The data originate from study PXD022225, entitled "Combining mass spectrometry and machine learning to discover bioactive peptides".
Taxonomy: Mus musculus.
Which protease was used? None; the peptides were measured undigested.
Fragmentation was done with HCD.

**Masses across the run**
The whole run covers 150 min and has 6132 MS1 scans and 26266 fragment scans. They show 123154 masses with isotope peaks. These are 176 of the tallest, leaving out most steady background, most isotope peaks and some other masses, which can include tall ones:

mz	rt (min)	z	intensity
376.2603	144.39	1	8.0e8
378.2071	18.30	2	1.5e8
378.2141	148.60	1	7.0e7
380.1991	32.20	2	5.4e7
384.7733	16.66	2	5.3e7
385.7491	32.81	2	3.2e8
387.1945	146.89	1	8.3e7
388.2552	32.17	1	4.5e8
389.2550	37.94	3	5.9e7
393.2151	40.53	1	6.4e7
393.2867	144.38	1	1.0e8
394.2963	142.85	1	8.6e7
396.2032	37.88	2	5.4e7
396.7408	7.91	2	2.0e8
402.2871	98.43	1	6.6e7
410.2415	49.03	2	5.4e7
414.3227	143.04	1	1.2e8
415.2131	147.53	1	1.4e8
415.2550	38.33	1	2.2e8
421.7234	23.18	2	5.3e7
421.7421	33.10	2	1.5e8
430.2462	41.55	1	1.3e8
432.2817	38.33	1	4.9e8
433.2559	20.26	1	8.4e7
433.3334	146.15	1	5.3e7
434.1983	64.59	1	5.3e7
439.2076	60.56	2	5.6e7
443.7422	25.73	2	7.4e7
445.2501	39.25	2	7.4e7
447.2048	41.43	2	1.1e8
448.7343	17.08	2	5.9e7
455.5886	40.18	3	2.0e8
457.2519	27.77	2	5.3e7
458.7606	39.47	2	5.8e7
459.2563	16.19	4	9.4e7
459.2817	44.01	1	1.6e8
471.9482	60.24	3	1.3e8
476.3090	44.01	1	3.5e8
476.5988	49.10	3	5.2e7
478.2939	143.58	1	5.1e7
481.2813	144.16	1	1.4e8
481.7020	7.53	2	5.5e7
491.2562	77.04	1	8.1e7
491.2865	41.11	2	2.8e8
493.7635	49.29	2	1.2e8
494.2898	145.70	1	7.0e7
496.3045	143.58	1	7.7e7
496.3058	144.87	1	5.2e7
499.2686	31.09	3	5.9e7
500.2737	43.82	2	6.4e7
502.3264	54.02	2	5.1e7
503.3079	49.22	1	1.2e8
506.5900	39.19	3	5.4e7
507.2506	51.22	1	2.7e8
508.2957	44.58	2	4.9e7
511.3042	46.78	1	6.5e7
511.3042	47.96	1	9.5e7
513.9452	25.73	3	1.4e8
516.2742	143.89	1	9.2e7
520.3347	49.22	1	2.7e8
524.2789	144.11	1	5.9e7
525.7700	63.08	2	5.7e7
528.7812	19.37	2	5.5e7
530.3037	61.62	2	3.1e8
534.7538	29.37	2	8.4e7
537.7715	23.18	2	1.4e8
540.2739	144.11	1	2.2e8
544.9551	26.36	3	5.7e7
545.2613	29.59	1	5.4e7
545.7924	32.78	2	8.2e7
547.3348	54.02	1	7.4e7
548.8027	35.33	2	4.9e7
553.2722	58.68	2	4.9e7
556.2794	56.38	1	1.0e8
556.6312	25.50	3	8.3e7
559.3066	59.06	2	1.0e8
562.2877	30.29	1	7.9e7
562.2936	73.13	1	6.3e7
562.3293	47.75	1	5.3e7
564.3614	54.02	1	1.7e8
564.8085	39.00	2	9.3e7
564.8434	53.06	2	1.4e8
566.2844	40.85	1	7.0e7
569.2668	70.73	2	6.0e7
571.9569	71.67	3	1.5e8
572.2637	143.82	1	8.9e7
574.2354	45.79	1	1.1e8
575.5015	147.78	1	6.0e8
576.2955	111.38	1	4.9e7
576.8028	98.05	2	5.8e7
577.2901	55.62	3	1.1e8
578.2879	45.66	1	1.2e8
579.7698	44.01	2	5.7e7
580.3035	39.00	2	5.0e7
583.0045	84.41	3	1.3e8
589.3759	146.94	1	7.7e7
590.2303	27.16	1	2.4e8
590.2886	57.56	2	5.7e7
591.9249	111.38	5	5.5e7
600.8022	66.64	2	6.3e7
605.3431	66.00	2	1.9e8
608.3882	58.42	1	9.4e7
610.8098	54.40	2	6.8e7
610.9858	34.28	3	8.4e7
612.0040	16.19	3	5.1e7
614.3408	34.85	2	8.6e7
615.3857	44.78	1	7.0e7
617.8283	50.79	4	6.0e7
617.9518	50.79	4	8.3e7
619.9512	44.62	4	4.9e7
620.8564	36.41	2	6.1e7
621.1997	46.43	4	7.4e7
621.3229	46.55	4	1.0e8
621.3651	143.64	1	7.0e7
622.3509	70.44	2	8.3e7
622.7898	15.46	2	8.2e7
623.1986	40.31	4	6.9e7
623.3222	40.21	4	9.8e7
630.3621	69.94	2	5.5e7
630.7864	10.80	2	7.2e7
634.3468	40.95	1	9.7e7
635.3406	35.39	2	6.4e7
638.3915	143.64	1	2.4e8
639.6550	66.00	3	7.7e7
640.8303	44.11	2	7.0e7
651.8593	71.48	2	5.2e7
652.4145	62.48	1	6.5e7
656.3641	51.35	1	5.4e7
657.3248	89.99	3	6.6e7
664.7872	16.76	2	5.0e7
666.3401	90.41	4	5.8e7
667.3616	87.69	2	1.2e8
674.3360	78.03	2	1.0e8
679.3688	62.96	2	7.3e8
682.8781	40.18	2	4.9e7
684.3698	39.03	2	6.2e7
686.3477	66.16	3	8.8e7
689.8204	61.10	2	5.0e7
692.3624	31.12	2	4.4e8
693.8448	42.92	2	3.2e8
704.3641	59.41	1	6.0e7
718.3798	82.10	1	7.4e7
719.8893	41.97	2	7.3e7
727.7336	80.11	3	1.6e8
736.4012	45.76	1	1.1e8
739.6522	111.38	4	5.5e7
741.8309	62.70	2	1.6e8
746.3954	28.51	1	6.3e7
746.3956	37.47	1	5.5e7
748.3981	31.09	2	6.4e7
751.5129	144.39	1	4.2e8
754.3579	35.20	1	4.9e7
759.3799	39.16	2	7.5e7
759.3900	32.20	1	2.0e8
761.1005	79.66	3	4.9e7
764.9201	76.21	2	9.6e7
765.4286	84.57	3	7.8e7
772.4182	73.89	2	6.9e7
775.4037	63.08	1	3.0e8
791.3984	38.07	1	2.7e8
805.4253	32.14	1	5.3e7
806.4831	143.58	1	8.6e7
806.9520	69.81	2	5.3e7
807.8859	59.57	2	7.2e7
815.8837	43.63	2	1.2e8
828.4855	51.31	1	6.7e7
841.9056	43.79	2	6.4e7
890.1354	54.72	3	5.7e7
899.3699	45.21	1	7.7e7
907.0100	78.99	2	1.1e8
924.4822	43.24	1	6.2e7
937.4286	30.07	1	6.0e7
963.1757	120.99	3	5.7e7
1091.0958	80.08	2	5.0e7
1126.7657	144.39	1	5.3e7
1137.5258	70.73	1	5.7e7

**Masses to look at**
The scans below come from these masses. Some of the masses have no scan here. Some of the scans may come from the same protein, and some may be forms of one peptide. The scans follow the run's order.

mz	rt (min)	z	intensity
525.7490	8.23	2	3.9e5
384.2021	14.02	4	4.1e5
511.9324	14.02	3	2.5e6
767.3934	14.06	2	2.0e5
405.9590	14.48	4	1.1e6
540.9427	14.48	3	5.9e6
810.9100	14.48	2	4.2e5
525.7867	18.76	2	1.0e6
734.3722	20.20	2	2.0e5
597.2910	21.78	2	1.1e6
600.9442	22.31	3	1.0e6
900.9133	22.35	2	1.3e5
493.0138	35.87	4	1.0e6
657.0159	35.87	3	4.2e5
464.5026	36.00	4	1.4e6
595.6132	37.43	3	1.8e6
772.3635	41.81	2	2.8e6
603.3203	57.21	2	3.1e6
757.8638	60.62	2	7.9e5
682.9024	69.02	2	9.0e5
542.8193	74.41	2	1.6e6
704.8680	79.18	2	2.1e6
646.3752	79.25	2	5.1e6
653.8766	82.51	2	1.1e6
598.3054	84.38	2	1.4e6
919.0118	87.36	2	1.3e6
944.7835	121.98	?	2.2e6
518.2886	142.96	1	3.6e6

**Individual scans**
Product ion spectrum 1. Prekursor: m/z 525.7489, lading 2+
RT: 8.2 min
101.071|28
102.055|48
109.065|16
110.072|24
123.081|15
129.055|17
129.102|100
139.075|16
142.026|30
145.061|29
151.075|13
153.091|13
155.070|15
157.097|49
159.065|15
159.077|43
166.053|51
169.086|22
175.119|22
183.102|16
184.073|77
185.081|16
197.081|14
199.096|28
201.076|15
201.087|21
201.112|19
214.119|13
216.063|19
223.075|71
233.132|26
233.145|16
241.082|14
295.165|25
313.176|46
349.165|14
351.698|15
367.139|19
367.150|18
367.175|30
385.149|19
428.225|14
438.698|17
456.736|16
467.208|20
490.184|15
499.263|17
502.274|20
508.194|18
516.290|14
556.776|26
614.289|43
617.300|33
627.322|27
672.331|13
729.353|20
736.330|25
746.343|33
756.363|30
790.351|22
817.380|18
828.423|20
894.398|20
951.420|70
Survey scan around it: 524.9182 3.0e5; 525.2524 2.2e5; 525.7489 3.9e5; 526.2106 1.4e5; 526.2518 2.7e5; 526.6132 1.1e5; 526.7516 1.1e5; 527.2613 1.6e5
What each peak is: 129.10 = a2, 223.08 = y2, 951.42 = y10, 166.05 = y1, 157.10 = b2, 102.06 = y1-CH4SO, 159.08 = y2-CH4SO, 736.33 = y7, 467.21 = y10-H2O++, 828.42 = b9, 729.35 = b8, 894.40 = y9, 438.70 = y9-H2O++, 672.33 = b7, 214.12 = b3
Matches: {"VGGTNDKGVGM[Oxidation]": "confident"}
Protein: Heme-binding protein 1 (Hebp1, Q9R257)

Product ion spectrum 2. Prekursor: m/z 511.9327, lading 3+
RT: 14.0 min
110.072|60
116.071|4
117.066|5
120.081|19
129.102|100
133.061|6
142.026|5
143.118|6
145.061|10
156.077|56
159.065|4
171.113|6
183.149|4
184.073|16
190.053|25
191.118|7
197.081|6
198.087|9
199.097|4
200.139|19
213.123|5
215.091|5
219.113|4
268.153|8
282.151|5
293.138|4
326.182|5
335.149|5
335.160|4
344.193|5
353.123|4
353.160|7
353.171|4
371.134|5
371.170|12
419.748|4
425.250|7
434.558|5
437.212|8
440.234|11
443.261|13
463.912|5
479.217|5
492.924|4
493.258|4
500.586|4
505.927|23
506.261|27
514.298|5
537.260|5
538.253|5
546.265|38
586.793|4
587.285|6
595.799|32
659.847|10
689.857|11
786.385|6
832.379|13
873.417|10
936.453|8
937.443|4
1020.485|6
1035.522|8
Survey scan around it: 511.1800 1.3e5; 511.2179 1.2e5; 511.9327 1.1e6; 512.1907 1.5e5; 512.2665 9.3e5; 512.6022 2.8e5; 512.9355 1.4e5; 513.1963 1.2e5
What each peak is: 110.07 = imm. H, 156.08 = y1, 546.27 = y10++, 595.80 = y11++, 506.26 = prec-H2O+++ isotope, 505.93 = prec-H2O+++, 120.08 = imm. F, 200.14 = int(AK), 443.26 = b5, 371.17 = y3, 440.23 = y12+++, 689.86 = b14++, 873.42 = y8, 659.85 = y12++, 145.06 = b2, 198.09 = b3-H2O, 437.21 = y8++, 353.16 = y3-H2O, 191.12 = int(AF-CO), 425.25 = b5-H2O, 587.29 = y11-NH3++, 1020.49 = y9, 171.11 = int(VA), 143.12 = int(VA-CO), 786.39 = y7, 344.19 = b4, 537.26 = y10-H2O++, 326.18 = b4-H2O, 463.91 = y13+++, 117.07 = a2, 514.30 = b6, 493.26 = y14+++ isotope, 492.92 = y14+++, 586.79 = y11-H2O++, 219.11 = int(AF)
Matches: {"GSAKVAFSATRSTNH": "confident"}
Protein: Cerebellin-2 (Cbln2, Q8BGU2)

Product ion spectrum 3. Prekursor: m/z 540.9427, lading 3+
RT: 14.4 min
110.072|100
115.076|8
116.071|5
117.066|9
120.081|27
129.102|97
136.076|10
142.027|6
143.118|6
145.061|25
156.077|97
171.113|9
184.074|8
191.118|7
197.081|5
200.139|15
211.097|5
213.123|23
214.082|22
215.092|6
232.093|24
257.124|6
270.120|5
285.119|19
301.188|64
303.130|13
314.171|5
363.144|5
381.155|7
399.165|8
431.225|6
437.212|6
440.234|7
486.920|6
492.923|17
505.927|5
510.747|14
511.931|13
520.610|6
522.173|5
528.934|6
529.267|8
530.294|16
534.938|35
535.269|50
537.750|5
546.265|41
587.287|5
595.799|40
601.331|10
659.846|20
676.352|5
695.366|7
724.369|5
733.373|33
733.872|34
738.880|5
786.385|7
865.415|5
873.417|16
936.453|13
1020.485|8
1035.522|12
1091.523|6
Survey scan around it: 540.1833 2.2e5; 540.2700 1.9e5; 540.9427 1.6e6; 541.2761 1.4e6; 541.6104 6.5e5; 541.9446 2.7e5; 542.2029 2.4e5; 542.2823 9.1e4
Compared with scan 2, the neutral mass is about 87.03 Da heavier. Recurring here: that scan's y7, y8, y8++, y9, y10++, y11++, y12++ and y14+++. Shifted by that mass, divided by the ion's charge: scan 2's b2 to 232.09 (b3 here), b4 to 431.23 (b5 here), b5 to 530.29 (b6 here), b6 to 601.33 (b7 here), b14++ to 733.37 (b15++ here).
What each peak is: 110.07 = imm. H, 156.08 = y1, 535.27 = prec-NH3+++, 546.27 = y10++, 595.80 = y11++, 534.94 = prec-H2O+++, 733.87 = b15++ isotope, 733.37 = b15++, 120.08 = imm. F, 145.06 = b2, 232.09 = b3, 214.08 = b3-H2O, 659.85 = y12++, 285.12 = b4-H2O, 492.92 = y14+++, 873.42 = y8, 530.29 = b6, 200.14 = int(AK), 510.75 = y9++, 511.93 = y15+++, 303.13 = b4, 601.33 = b7, 117.07 = a2, 171.11 = int(VA), 1020.49 = y9, 695.37 = y13++, 786.39 = y7, 437.21 = y8++, 431.23 = b5, 1091.52 = y10, 143.12 = int(VA-CO), 724.37 = b15-H2O++, 270.12 = y2, 537.75 = y10-NH3++, 676.35 = b14++, 587.29 = y11-NH3++, 738.88 = y14++
Matches: {"SGSAKVAFSATRSTNH": "confident"}
Protein: Cerebellin-2 (Cbln2, Q8BGU2)

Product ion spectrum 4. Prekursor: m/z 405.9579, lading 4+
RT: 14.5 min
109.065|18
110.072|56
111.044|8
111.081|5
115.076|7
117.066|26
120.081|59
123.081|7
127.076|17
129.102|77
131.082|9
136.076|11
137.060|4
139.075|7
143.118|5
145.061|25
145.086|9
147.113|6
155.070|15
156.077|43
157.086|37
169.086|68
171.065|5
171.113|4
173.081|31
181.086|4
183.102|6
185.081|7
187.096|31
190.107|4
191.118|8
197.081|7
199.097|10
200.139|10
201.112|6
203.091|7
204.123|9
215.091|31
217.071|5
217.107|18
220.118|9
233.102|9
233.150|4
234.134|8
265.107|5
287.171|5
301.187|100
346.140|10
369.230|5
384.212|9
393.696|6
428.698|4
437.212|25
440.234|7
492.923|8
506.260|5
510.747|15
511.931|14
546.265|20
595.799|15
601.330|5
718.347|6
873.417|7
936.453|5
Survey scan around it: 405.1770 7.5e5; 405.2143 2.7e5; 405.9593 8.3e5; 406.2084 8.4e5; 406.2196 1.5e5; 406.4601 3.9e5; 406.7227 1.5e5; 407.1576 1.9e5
Same neutral mass as scan 3, in a different charge state and at about the same time. Recurring here: scan 3's y1, y8, y8++, y9++, y10++, y11++, y14+++ and y15+++.
What each peak is: 120.08 = imm. F, 110.07 = imm. H, 156.08 = y1, 117.07 = a2, 145.06 = b2, 437.21 = y8++, 546.27 = y10++, 595.80 = y11++, 510.75 = y9++, 511.93 = y15+++, 492.92 = y14+++, 873.42 = y8, 440.23 = y12+++, 393.70 = y7++, 601.33 = b7, 287.17 = int(SAK), 428.70 = y8-NH3++
Matches: {"SGSAKVAFSATRSTNH": "confident"}
Protein: Cerebellin-2 (Cbln2, Q8BGU2)

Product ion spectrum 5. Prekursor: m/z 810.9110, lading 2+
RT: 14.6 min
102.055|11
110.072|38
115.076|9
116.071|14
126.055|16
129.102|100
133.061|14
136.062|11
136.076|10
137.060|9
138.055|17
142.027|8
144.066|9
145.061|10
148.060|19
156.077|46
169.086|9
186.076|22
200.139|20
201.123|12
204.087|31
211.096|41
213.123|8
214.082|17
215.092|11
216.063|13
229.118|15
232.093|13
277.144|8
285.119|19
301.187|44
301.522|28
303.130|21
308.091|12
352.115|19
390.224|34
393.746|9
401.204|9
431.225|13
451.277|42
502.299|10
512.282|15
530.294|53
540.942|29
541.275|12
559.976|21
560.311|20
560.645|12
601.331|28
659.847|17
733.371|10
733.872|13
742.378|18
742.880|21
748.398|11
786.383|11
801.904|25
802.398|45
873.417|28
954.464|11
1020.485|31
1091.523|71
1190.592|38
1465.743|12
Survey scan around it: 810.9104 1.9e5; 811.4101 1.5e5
The same neutral mass as scan 3, in a different charge state and at about the same time. Recurring here: that scan's b7, b15++, y1, y7, y8, y9, y10 and y12++.
What each peak is: 1091.52 = y10, 530.29 = b6, 156.08 = y1, 802.40 = prec-NH3++, 110.07 = imm. H, 1190.59 = y11, 1020.49 = y9, 873.42 = y8, 601.33 = b7, 801.90 = prec-H2O++, 303.13 = b4, 200.14 = int(AK), 285.12 = b4-H2O, 659.85 = y12++, 214.08 = b3-H2O, 512.28 = b6-H2O, 431.23 = b5, 733.87 = b15++ isotope, 232.09 = b3, 1465.74 = b15, 786.38 = y7, 748.40 = b8, 145.06 = b2, 733.37 = b15++, 502.30 = a6
Matches: {"SGSAKVAFSATRSTNH": "confident"}
Protein: Cerebellin-2 (Cbln2, Q8BGU2)

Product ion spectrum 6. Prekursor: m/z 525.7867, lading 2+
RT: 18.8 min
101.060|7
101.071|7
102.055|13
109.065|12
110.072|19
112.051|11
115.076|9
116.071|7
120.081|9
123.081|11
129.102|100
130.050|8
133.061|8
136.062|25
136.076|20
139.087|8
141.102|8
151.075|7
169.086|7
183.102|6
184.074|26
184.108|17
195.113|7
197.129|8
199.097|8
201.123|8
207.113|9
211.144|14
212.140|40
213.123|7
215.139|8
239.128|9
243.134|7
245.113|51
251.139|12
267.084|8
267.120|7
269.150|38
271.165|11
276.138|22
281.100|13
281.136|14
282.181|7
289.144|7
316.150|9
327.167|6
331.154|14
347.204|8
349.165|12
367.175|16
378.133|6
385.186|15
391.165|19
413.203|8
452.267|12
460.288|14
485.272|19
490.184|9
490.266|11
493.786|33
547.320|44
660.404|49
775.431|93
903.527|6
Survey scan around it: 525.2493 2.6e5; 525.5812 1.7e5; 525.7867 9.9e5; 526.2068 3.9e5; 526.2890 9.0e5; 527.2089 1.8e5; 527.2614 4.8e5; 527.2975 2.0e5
What each peak is: 775.43 = y7, 660.40 = y6, 547.32 = y5, 212.14 = b2-CH4SO, 493.79 = prec-CH4SO++, 276.14 = b2, 391.17 = b3, 460.29 = y4, 452.27 = y8++, 316.15 = int(DLS), 347.20 = y3, 327.17 = b3-CH4SO, 903.53 = y8
Matches: {"M[Oxidation]KDLSLTRA": "confident"}
Protein: CREB-regulated transcription coactivator 1 (Crtc1, Q68ED7)

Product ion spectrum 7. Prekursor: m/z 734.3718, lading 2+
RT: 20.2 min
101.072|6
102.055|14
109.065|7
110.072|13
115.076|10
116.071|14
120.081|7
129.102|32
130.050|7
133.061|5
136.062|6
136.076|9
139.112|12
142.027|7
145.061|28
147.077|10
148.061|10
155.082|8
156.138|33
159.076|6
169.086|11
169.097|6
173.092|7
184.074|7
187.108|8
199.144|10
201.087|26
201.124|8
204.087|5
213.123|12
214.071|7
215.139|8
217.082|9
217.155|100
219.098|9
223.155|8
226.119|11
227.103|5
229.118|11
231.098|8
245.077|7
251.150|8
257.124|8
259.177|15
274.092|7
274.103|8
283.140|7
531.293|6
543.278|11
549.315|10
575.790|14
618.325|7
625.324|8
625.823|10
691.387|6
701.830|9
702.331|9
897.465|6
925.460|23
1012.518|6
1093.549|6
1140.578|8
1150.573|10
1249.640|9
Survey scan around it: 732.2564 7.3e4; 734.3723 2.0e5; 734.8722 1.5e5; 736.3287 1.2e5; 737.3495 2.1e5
What each peak is: 201.09 = y2-H2O, 925.46 = b13, 102.06 = imm. E, 575.79 = b16++, 543.28 = y6, 226.12 = int(GAP), 625.82 = b17++ isotope, 1150.57 = b16, 219.10 = y2, 1249.64 = b17, 1140.58 = y14, 625.32 = b17++, 257.12 = b4, 283.14 = int(GGAP), 1012.52 = y12, 1093.55 = b15, 101.07 = a2, 897.47 = a13
Matches: {"AGAGAGAGARGGAPAGVEA": "probable"}
Protein: Mitochondrial carrier homolog 1 (Mtch1, Q791T5)

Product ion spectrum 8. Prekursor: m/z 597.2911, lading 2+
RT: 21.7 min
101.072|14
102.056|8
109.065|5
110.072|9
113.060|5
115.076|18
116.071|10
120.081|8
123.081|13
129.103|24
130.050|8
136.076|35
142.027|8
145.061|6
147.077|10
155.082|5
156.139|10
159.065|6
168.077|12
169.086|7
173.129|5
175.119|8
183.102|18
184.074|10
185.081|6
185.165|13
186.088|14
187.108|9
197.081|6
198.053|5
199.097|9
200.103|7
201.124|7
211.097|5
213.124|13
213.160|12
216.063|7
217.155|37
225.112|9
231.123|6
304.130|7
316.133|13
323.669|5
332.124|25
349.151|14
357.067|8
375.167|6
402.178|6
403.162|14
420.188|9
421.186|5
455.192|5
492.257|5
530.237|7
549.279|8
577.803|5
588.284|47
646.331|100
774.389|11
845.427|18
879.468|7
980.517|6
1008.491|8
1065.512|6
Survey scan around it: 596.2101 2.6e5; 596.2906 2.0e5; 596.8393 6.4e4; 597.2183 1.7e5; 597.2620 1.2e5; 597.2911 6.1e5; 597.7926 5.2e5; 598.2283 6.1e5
What each peak is: 646.33 = y6, 588.28 = prec-H2O++, 136.08 = imm. Y, 332.12 = b3-NH3, 845.43 = y8, 101.07 = a1, 403.16 = b4-NH3, 349.15 = b3, 186.09 = b2, 168.08 = b2-H2O, 774.39 = y7, 420.19 = b4, 175.12 = y1, 1008.49 = y9, 549.28 = y5, 200.10 = int(AQ), 530.24 = b5-H2O, 375.17 = int(GPGY), 402.18 = b4-H2O, 1065.51 = y10, 323.67 = y6++, 155.08 = int(PG), 492.26 = y4
Matches: {"QGYAQPGPGYR": "confident"}
Protein: TFG protein (Tfg, Q9Z1A1)

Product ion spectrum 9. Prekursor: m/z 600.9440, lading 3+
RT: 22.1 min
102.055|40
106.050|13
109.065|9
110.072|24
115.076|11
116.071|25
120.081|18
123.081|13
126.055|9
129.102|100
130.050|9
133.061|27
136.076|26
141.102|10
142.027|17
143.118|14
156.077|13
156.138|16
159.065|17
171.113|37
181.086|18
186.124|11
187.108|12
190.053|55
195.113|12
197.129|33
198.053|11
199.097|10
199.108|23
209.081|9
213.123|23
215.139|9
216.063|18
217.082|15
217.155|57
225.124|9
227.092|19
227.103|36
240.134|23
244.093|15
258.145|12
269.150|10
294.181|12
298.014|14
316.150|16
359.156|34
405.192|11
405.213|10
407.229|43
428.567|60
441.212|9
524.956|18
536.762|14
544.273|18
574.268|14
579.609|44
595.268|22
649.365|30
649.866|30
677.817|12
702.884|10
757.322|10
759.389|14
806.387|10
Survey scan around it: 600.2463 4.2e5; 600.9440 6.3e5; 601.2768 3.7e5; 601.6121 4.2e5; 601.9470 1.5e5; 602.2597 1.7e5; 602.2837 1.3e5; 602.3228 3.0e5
What each peak is: 190.05 = b1, 579.61 = prec-CH4SO+++, 102.06 = imm. E, 359.16 = y3, 133.06 = y1, 136.08 = imm. Y, 595.27 = prec-NH3+++, 120.08 = imm. F, 544.27 = y5, 244.09 = y2-H2O, 677.82 = y11++, 757.32 = b5, 806.39 = y13++
Matches: {"[Acetyl]-M[Oxidation]EKFYKENEGKPEN": "probable"}
Protein: Transcription elongation factor A protein-like 5 (Tceal5, Q8CCT4)

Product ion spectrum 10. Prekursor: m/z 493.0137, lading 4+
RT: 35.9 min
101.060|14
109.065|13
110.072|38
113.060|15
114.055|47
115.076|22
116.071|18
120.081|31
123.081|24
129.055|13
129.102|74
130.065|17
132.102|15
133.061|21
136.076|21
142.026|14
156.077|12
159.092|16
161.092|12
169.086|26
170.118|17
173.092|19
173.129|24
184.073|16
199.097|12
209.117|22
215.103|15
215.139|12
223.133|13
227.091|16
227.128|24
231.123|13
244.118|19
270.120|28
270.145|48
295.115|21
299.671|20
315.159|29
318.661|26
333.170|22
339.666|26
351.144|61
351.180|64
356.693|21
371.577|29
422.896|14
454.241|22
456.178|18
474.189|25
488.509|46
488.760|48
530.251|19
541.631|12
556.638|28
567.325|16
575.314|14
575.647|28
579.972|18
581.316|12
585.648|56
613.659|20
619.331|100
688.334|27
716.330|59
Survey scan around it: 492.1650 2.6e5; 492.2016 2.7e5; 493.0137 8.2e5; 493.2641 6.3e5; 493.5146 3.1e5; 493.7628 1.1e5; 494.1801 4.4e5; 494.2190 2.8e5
What each peak is: 619.33 = y16+++, 585.65 = y15+++, 488.76 = prec-NH3++++, 114.06 = b1, 488.51 = prec-H2O++++, 110.07 = imm. H, 120.08 = imm. F, 270.12 = y2, 556.64 = y14+++, 454.24 = y4, 133.06 = y1, 567.33 = y5, 215.10 = b2
Matches: {"[Acetyl]-ATSNNPRKFSEKIALHN": "probable"}
Protein: CREB-regulated transcription coactivator 1 (Crtc1, Q68ED7)

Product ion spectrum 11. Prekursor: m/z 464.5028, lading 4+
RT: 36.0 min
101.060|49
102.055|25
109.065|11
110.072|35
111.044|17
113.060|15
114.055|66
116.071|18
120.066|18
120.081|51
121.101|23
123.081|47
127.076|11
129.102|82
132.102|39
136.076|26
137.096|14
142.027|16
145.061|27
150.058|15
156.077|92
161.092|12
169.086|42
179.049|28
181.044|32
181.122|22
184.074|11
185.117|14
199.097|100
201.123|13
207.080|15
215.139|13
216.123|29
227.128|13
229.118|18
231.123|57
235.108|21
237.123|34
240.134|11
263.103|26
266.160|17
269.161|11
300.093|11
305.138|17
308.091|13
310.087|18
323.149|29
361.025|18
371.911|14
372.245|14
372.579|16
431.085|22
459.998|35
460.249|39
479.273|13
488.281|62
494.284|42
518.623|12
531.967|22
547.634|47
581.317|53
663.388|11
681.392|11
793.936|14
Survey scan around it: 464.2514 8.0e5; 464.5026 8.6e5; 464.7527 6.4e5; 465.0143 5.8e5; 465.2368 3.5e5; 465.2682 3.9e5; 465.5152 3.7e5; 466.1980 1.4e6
Compared with scan 10, the neutral mass is about 114.04 Da lighter. Recurring here: scan 10's b1. Shifted by that mass, divided by the ion's charge: scan 10's y2 to 156.08 (y1 here), y14+++ to 518.62 (y13+++ here), y15+++ to 547.63 (y14+++ here), y16+++ to 581.32 (y15+++ here).
What each peak is: 156.08 = y1, 114.06 = b1, 581.32 = y15+++, 120.08 = imm. F, 547.63 = y14+++, 460.25 = prec-NH3++++, 460.00 = prec-H2O++++, 110.07 = imm. H, 102.06 = imm. E, 518.62 = y13+++, 663.39 = y11++, 269.16 = y2
Matches: {"[Acetyl]-ATSNNPRKFSEKIALH": "probable"}
Protein: CREB-regulated transcription coactivator 1 (Crtc1, Q68ED7)

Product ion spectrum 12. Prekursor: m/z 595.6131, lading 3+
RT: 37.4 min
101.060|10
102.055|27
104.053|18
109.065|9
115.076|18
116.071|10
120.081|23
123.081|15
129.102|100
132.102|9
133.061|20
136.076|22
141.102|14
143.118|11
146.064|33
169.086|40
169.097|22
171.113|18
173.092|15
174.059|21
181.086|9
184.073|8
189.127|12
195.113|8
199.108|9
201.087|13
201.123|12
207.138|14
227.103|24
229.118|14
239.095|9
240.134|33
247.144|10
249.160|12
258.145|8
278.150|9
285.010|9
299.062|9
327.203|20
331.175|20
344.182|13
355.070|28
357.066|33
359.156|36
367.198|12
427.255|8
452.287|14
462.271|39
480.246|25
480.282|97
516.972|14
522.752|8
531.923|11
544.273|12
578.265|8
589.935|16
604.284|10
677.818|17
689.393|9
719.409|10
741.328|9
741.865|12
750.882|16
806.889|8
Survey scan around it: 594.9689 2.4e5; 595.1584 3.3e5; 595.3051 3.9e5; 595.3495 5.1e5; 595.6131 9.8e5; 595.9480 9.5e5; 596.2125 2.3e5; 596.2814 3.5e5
Against scan 9, the neutral mass is about 15.99 Da lighter. Recurring here: that scan's y1, y3, y5 and y11++. Shifted by that mass: that scan's b1 to 174.06, b5 to 741.33.
What each peak is: 359.16 = y3, 146.06 = a1, 102.06 = imm. E, 120.08 = imm. F, 136.08 = imm. Y, 174.06 = b1, 133.06 = y1, 104.05 = imm. M, 677.82 = y11++, 589.94 = prec-NH3+++, 544.27 = y5, 741.87 = y12++, 604.28 = y10++, 741.33 = b5, 578.27 = b4, 522.75 = y9++
Matches: {"[Acetyl]-MEKFYKENEGKPEN": "confident"}
Protein: Transcription elongation factor A protein-like 5 (Tceal5, Q8CCT4)

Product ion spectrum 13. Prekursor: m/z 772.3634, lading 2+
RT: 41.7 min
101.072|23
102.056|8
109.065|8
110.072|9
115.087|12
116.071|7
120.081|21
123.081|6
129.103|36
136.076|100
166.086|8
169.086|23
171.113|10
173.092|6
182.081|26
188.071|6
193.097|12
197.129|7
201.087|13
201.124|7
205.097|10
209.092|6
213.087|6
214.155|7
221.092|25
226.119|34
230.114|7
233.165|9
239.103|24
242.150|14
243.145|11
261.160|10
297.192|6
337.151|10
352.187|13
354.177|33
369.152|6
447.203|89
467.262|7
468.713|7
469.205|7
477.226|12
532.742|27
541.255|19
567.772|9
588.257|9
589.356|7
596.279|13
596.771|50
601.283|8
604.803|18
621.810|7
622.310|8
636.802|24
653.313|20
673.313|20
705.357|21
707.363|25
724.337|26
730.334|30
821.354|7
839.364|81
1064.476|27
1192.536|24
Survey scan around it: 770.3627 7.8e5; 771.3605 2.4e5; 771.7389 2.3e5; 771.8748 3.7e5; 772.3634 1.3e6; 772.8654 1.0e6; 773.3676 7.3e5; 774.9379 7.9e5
What each peak is: 136.08 = imm. Y, 839.36 = b9, 596.77 = b12++, 226.12 = int(PQ), 354.18 = int(PQQ), 532.74 = b11++, 1064.48 = b11, 724.34 = b8, 182.08 = y1, 221.09 = y2-H2O, 239.10 = y2, 1192.54 = b12, 101.07 = imm. Q, 705.36 = y6, 653.31 = b13++, 673.31 = b14-NH3++, 242.15 = int(LQ), 352.19 = y3, 596.28 = b7, 171.11 = int(GL), 110.07 = imm. H, 588.26 = b12-NH3++, 469.21 = int(QDPQ), 821.35 = b9-H2O, 214.16 = int(LQ-CO), 468.71 = b10++, 467.26 = int(PQQL), 213.09 = int(DP), 369.15 = b4
Matches: {"SGSHGGLQDPQQLGY": "confident"}
Protein: CREB-regulated transcription coactivator 1 (Crtc1, Q68ED7)

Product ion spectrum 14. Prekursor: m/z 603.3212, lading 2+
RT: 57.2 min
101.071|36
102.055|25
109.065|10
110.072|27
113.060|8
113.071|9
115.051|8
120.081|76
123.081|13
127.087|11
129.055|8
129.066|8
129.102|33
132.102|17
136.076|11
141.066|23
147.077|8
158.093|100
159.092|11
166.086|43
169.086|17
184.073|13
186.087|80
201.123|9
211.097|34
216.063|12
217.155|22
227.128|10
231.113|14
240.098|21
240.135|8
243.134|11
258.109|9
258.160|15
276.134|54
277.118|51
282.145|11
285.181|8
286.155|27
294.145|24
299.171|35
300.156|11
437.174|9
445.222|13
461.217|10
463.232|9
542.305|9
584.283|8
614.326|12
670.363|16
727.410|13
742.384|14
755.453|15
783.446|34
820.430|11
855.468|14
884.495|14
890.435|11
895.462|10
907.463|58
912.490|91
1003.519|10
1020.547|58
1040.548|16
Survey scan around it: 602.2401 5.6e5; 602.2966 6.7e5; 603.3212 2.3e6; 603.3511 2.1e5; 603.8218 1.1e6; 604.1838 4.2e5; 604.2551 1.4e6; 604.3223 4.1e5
What each peak is: 158.09 = a2, 912.49 = b8, 186.09 = b2, 120.08 = imm. F, 1020.55 = y8, 907.46 = y7, 276.13 = y2-H2O, 277.12 = y2-NH3, 166.09 = y1, 101.07 = imm. Q, 299.17 = b3, 783.45 = b7, 102.06 = imm. E, 294.15 = y2, 240.10 = int(EQ-H2O), 1040.55 = b9, 670.36 = b6, 755.45 = a7, 884.50 = a8, 890.44 = y7-NH3, 243.13 = int(LE), 820.43 = y6, 282.15 = b3-NH3, 895.46 = b8-NH3, 1003.52 = y8-NH3, 201.12 = int(LS), 542.31 = b5, 258.11 = int(EQ)
Matches: {"NALSRQLEQF": "confident"}
Protein: CREB-regulated transcription coactivator 1 (Crtc1, Q68ED7)

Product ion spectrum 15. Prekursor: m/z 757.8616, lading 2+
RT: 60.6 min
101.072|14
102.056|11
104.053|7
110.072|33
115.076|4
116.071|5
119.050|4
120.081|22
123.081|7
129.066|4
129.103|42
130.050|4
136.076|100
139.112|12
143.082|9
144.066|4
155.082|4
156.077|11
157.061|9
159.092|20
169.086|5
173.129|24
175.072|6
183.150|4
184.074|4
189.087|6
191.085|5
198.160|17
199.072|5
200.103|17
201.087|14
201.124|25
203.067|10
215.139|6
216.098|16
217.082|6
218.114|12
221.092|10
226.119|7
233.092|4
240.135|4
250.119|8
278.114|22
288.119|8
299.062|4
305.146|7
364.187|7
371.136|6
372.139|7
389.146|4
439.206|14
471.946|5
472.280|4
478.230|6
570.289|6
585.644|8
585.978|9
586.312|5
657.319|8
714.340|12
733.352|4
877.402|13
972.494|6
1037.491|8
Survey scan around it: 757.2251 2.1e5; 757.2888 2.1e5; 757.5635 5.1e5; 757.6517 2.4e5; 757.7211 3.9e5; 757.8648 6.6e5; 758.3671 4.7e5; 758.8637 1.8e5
What each peak is: 136.08 = imm. Y, 201.12 = b2, 173.13 = a2, 200.10 = y2-H2O, 201.09 = y2-NH3, 101.07 = imm. Q, 218.11 = y2, 1037.49 = y10, 288.12 = y3-NH3, 364.19 = b3, 305.15 = y3, 570.29 = int(PGSTLN), 478.23 = b4
Matches: {"SLYNPGSTLNYSQA": "probable"}
Protein: CREB-regulated transcription coactivator 1 (Crtc1, Q68ED7)

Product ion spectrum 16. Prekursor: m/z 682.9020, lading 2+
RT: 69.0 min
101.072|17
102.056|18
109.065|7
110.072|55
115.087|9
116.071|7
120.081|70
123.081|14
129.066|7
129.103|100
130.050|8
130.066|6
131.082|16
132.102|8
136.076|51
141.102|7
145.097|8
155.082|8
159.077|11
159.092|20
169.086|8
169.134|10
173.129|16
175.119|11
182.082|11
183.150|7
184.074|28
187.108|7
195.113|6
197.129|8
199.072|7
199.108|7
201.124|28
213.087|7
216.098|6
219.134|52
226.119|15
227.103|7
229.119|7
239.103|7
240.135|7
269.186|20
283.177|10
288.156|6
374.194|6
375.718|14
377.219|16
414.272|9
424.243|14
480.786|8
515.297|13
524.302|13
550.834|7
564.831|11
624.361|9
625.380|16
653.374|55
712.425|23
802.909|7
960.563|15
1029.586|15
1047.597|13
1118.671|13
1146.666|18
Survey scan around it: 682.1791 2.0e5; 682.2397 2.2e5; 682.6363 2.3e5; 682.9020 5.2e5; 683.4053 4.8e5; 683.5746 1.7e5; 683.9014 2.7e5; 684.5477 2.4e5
What each peak is: 653.37 = b6, 219.13 = y2, 201.12 = y2-H2O, 712.43 = y7, 1146.67 = b11, 101.07 = imm. Q, 625.38 = a6, 1029.59 = b10-H2O, 960.56 = b9, 424.24 = b8++, 375.72 = b7++, 515.30 = b10-H2O++, 1118.67 = a11, 1047.60 = b10, 524.30 = b10++, 564.83 = b11-H2O++, 624.36 = b12++, 480.79 = b9++, 288.16 = int(SVT)
Matches: {"TRGPQLPPLSVTV": "confident"}
Protein: CREB-regulated transcription coactivator 1 (Crtc1, Q68ED7)

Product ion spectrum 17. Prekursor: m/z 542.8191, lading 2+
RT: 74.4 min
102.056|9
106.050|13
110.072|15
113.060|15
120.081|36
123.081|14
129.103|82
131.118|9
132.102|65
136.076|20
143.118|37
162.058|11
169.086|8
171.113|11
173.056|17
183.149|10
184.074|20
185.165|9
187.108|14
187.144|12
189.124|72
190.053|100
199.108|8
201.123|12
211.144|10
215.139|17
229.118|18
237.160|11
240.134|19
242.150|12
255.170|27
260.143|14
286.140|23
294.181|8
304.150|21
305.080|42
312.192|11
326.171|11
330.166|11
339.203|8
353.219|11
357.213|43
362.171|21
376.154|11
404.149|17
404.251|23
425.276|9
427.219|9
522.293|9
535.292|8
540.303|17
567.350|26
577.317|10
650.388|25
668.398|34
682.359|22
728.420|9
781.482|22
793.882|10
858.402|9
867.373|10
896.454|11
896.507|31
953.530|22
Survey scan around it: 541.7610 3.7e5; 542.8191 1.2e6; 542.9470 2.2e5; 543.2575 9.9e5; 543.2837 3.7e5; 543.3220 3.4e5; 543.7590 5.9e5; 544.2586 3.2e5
What each peak is: 189.12 = y2, 132.10 = y1, 357.21 = b3, 668.40 = b6, 896.51 = b8, 567.35 = b5, 650.39 = b6-H2O, 286.14 = y3-H2O, 781.48 = b7, 953.53 = b9, 304.15 = y3, 540.30 = int(PLTLD), 330.17 = int(TLD), 312.19 = int(PLT), 171.11 = y2-H2O, 326.17 = int(IDP), 427.22 = int(DPLT), 425.28 = int(PLTL), 728.42 = y7, 339.20 = b3-H2O, 294.18 = int(PLT-H2O)
Matches: {"KIDPLTLDGL": "confident"}
Protein: CREB-regulated transcription coactivator 1 (Crtc1, Q68ED7)

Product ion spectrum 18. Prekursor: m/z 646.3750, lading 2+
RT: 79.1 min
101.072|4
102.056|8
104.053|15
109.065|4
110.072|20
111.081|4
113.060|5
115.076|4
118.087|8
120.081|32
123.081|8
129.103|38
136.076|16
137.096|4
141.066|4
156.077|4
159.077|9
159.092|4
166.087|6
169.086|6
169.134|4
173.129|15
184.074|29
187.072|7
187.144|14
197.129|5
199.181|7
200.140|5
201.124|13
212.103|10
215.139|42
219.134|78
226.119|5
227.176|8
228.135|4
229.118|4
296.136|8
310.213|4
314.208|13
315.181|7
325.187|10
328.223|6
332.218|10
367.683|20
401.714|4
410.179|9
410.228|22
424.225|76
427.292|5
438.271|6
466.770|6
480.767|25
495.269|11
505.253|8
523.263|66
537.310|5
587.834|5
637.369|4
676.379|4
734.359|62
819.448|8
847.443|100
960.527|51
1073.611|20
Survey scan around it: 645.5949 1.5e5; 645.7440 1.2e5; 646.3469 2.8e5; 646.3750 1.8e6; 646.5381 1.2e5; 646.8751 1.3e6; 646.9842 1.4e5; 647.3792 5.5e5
What each peak is: 847.44 = b9, 219.13 = y2, 424.23 = b9++, 523.26 = b6, 734.36 = b8, 960.53 = b10, 215.14 = int(LT), 480.77 = b10++, 367.68 = b8++, 110.07 = imm. H, 1073.61 = b11, 187.14 = int(LT-CO), 201.12 = y2-H2O, 314.21 = y3-H2O, 495.27 = a6, 332.22 = y3, 325.19 = int(IPN), 212.10 = int(PN), 410.18 = b5, 159.08 = b2, 819.45 = a9, 118.09 = y1, 296.14 = b3, 227.18 = int(II), 505.25 = b6-H2O, 199.18 = int(II-CO), 328.22 = int(ILT), 438.27 = int(IPNI), 197.13 = int(LT-H2O), 200.14 = int(NI-CO), 587.83 = b12++, 427.29 = y4-H2O, 537.31 = b11++, 141.07 = b2-H2O, 637.37 = prec-H2O++, 228.14 = int(NI), 310.21 = int(ILT-H2O)
Matches: {"TGHGGIPNIILTV": "confident"}
Protein: CREB-regulated transcription coactivator 1 (Crtc1, Q68ED7)

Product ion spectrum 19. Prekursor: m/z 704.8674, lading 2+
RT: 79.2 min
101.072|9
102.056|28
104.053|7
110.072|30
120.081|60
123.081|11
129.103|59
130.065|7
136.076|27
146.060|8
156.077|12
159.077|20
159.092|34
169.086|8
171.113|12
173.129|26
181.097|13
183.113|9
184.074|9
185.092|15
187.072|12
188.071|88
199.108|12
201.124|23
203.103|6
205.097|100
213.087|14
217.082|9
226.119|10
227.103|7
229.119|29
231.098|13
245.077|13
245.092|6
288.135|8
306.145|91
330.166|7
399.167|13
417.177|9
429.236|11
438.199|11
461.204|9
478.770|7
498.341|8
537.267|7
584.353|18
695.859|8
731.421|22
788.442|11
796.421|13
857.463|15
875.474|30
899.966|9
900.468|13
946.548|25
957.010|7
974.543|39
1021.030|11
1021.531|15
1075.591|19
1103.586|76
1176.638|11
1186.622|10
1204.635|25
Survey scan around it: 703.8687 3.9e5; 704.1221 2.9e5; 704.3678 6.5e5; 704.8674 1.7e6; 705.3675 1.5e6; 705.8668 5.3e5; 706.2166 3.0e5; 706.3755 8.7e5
What each peak is: 205.10 = y1, 306.15 = y2, 1103.59 = b10, 120.08 = imm. F, 974.54 = b9, 159.09 = imm. W, 875.47 = b8, 229.12 = int(VE), 102.06 = imm. E, 173.13 = int(SL-CO), 1204.64 = b11, 946.55 = a9, 201.12 = int(SL), 731.42 = b6, 1075.59 = a10, 584.35 = b5, 857.46 = b8-H2O, 213.09 = int(ET-H2O), 231.10 = int(ET), 1176.64 = a11, 429.24 = b8-H2O++, 788.44 = b7, 1186.62 = b11-H2O, 183.11 = int(SL-H2O), 417.18 = y3-H2O, 288.14 = y2-H2O, 695.86 = prec-H2O++, 478.77 = b9-H2O++, 330.17 = int(VET), 203.10 = int(ET-CO)
Matches: {"IRNSLFGSVETW": "confident"}
Protein: Heme-binding protein 1 (Hebp1, Q9R257)

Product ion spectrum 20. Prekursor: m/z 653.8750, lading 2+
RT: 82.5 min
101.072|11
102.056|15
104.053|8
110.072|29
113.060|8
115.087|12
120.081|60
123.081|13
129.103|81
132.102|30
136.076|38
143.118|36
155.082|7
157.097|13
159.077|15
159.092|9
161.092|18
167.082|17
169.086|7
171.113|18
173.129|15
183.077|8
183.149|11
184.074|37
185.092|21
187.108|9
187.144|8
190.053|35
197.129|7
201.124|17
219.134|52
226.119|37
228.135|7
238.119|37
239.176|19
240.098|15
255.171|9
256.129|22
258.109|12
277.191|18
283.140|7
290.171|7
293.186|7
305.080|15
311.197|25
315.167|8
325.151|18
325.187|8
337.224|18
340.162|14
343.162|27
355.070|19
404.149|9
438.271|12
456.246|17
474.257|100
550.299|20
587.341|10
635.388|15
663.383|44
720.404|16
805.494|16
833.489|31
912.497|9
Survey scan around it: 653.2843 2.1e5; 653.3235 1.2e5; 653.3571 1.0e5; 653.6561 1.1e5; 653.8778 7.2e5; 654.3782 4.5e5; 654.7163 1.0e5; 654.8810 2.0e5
What each peak is: 474.26 = y5, 219.13 = y2, 238.12 = int(PSA-H2O), 143.12 = a2, 833.49 = b9, 132.10 = y1, 343.16 = int(PSAS), 256.13 = int(PSA), 550.30 = int(PQGGPL), 171.11 = b2, 456.25 = y5-H2O, 201.12 = y2-H2O, 805.49 = a9, 720.40 = b8, 340.16 = int(PQGG), 101.07 = imm. Q, 587.34 = y6, 325.19 = int(GGPL), 283.14 = int(PQG), 290.17 = y3
Matches: {"GLPQGGPLLPSASL": "probable"}
Protein: CREB-regulated transcription coactivator 1 (Crtc1, Q68ED7)

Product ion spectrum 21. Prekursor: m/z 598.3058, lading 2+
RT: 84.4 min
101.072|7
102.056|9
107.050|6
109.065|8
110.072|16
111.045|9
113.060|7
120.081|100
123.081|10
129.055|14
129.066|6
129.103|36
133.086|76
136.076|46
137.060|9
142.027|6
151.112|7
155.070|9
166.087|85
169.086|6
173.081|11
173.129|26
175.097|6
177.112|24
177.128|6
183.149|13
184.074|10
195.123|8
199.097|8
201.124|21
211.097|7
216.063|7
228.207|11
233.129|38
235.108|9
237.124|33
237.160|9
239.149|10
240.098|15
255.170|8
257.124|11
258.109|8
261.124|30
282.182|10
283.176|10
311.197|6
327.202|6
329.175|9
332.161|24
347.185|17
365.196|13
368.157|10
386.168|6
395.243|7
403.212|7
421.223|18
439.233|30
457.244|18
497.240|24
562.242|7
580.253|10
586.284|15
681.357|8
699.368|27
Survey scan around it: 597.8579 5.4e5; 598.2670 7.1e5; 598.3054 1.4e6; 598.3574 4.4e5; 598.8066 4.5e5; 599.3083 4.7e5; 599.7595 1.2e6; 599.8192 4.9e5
What each peak is: 120.08 = imm. F, 166.09 = y1, 136.08 = imm. Y, 237.12 = y2, 699.37 = b6, 173.13 = a2, 332.16 = int(PYA), 497.24 = y4, 201.12 = b2, 586.28 = b5, 368.16 = int(EQQ-H2O), 102.06 = imm. E, 681.36 = b6-H2O, 101.07 = imm. Q, 386.17 = int(EQQ)
Matches: {"SLEQQLPYAF": "confident"}
Protein: CREB-regulated transcription coactivator 1 (Crtc1, Q68ED7)

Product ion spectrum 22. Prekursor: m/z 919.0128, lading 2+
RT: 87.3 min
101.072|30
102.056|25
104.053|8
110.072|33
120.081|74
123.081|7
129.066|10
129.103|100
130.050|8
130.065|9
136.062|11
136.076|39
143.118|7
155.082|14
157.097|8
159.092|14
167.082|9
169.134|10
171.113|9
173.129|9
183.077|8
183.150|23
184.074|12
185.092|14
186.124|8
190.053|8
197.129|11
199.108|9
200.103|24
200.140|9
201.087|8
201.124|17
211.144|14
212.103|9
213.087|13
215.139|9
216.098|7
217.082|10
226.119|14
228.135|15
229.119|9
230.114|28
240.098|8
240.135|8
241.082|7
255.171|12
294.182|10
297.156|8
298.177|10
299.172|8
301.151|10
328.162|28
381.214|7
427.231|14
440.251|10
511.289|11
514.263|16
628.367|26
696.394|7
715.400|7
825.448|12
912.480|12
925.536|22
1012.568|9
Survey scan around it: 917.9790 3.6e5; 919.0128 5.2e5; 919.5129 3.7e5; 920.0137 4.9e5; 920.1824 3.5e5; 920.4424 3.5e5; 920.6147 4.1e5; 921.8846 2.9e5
What each peak is: 101.07 = imm. Q, 328.16 = b3, 628.37 = y6, 200.10 = b2, 925.54 = y9, 514.26 = b5, 427.23 = b4, 825.45 = b8, 912.48 = b9, 171.11 = y2-H2O, 1012.57 = y10, 299.17 = y3-H2O, 183.08 = b2-NH3, 715.40 = y7
Matches: {"AQQVSPTLSPLSPITQAV": "probable"}
Protein: CREB-regulated transcription coactivator 1 (Crtc1, Q68ED7)

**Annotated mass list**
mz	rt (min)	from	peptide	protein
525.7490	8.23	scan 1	VGGTNDKGVGM[Oxidation]	Hebp1
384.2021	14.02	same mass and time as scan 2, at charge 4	GSAKVAFSATRSTNH	Cbln2
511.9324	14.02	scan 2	GSAKVAFSATRSTNH	Cbln2
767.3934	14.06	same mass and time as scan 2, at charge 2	GSAKVAFSATRSTNH	Cbln2
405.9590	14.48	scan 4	SGSAKVAFSATRSTNH	Cbln2
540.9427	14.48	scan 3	SGSAKVAFSATRSTNH	Cbln2
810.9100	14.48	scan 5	SGSAKVAFSATRSTNH	Cbln2
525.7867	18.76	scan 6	M[Oxidation]KDLSLTRA	Crtc1
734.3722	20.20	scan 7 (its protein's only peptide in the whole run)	AGAGAGAGARGGAPAGVEA	Mtch1 (rests on one peptide)
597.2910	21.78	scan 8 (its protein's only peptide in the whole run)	QGYAQPGPGYR	Tfg (rests on one peptide)
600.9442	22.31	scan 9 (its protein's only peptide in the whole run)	[Acetyl]-M[Oxidation]EKFYKENEGKPEN	Tceal5 (rests on one peptide)
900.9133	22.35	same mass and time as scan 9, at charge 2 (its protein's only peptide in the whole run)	[Acetyl]-M[Oxidation]EKFYKENEGKPEN	Tceal5 (rests on one peptide)
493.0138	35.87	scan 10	[Acetyl]-ATSNNPRKFSEKIALHN	Crtc1
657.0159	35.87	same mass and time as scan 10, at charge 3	[Acetyl]-ATSNNPRKFSEKIALHN	Crtc1
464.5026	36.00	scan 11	[Acetyl]-ATSNNPRKFSEKIALH	Crtc1
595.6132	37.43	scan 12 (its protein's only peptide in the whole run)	[Acetyl]-MEKFYKENEGKPEN	Tceal5 (rests on one peptide)
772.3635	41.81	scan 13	SGSHGGLQDPQQLGY	Crtc1
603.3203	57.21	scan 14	NALSRQLEQF	Crtc1
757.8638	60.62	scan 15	SLYNPGSTLNYSQA	Crtc1
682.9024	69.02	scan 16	TRGPQLPPLSVTV	Crtc1
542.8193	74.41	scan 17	KIDPLTLDGL	Crtc1
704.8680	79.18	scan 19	IRNSLFGSVETW	Hebp1
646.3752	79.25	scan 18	TGHGGIPNIILTV	Crtc1
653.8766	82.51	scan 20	GLPQGGPLLPSASL	Crtc1
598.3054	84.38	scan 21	SLEQQLPYAF	Crtc1
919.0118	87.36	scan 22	AQQVSPTLSPLSPITQAV	Crtc1
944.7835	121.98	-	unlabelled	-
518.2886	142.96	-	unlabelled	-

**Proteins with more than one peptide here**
- Scans 1 and 19: 2 peptides of Heme-binding protein 1 (Hebp1, Q9R257). These scans cover residues 5-16 and 66-76 of its 190 residues.
- Scans 2, 3, 4 and 5: 2 peptides of Cerebellin-2 (Cbln2, Q8BGU2). These scans cover residues 88-103 of its 224 residues.
- Scans 6, 10, 11, 13, 14, 15, 16, 17, 18, 20, 21 and 22: 12 peptides of CREB-regulated transcription coactivator 1 (Crtc1, Q68ED7). These scans cover residues 2-18, 32-40, 321-338, 344-353, 388-414, 495-504, 515-528, 534-561 and 597-606 of its 630 residues.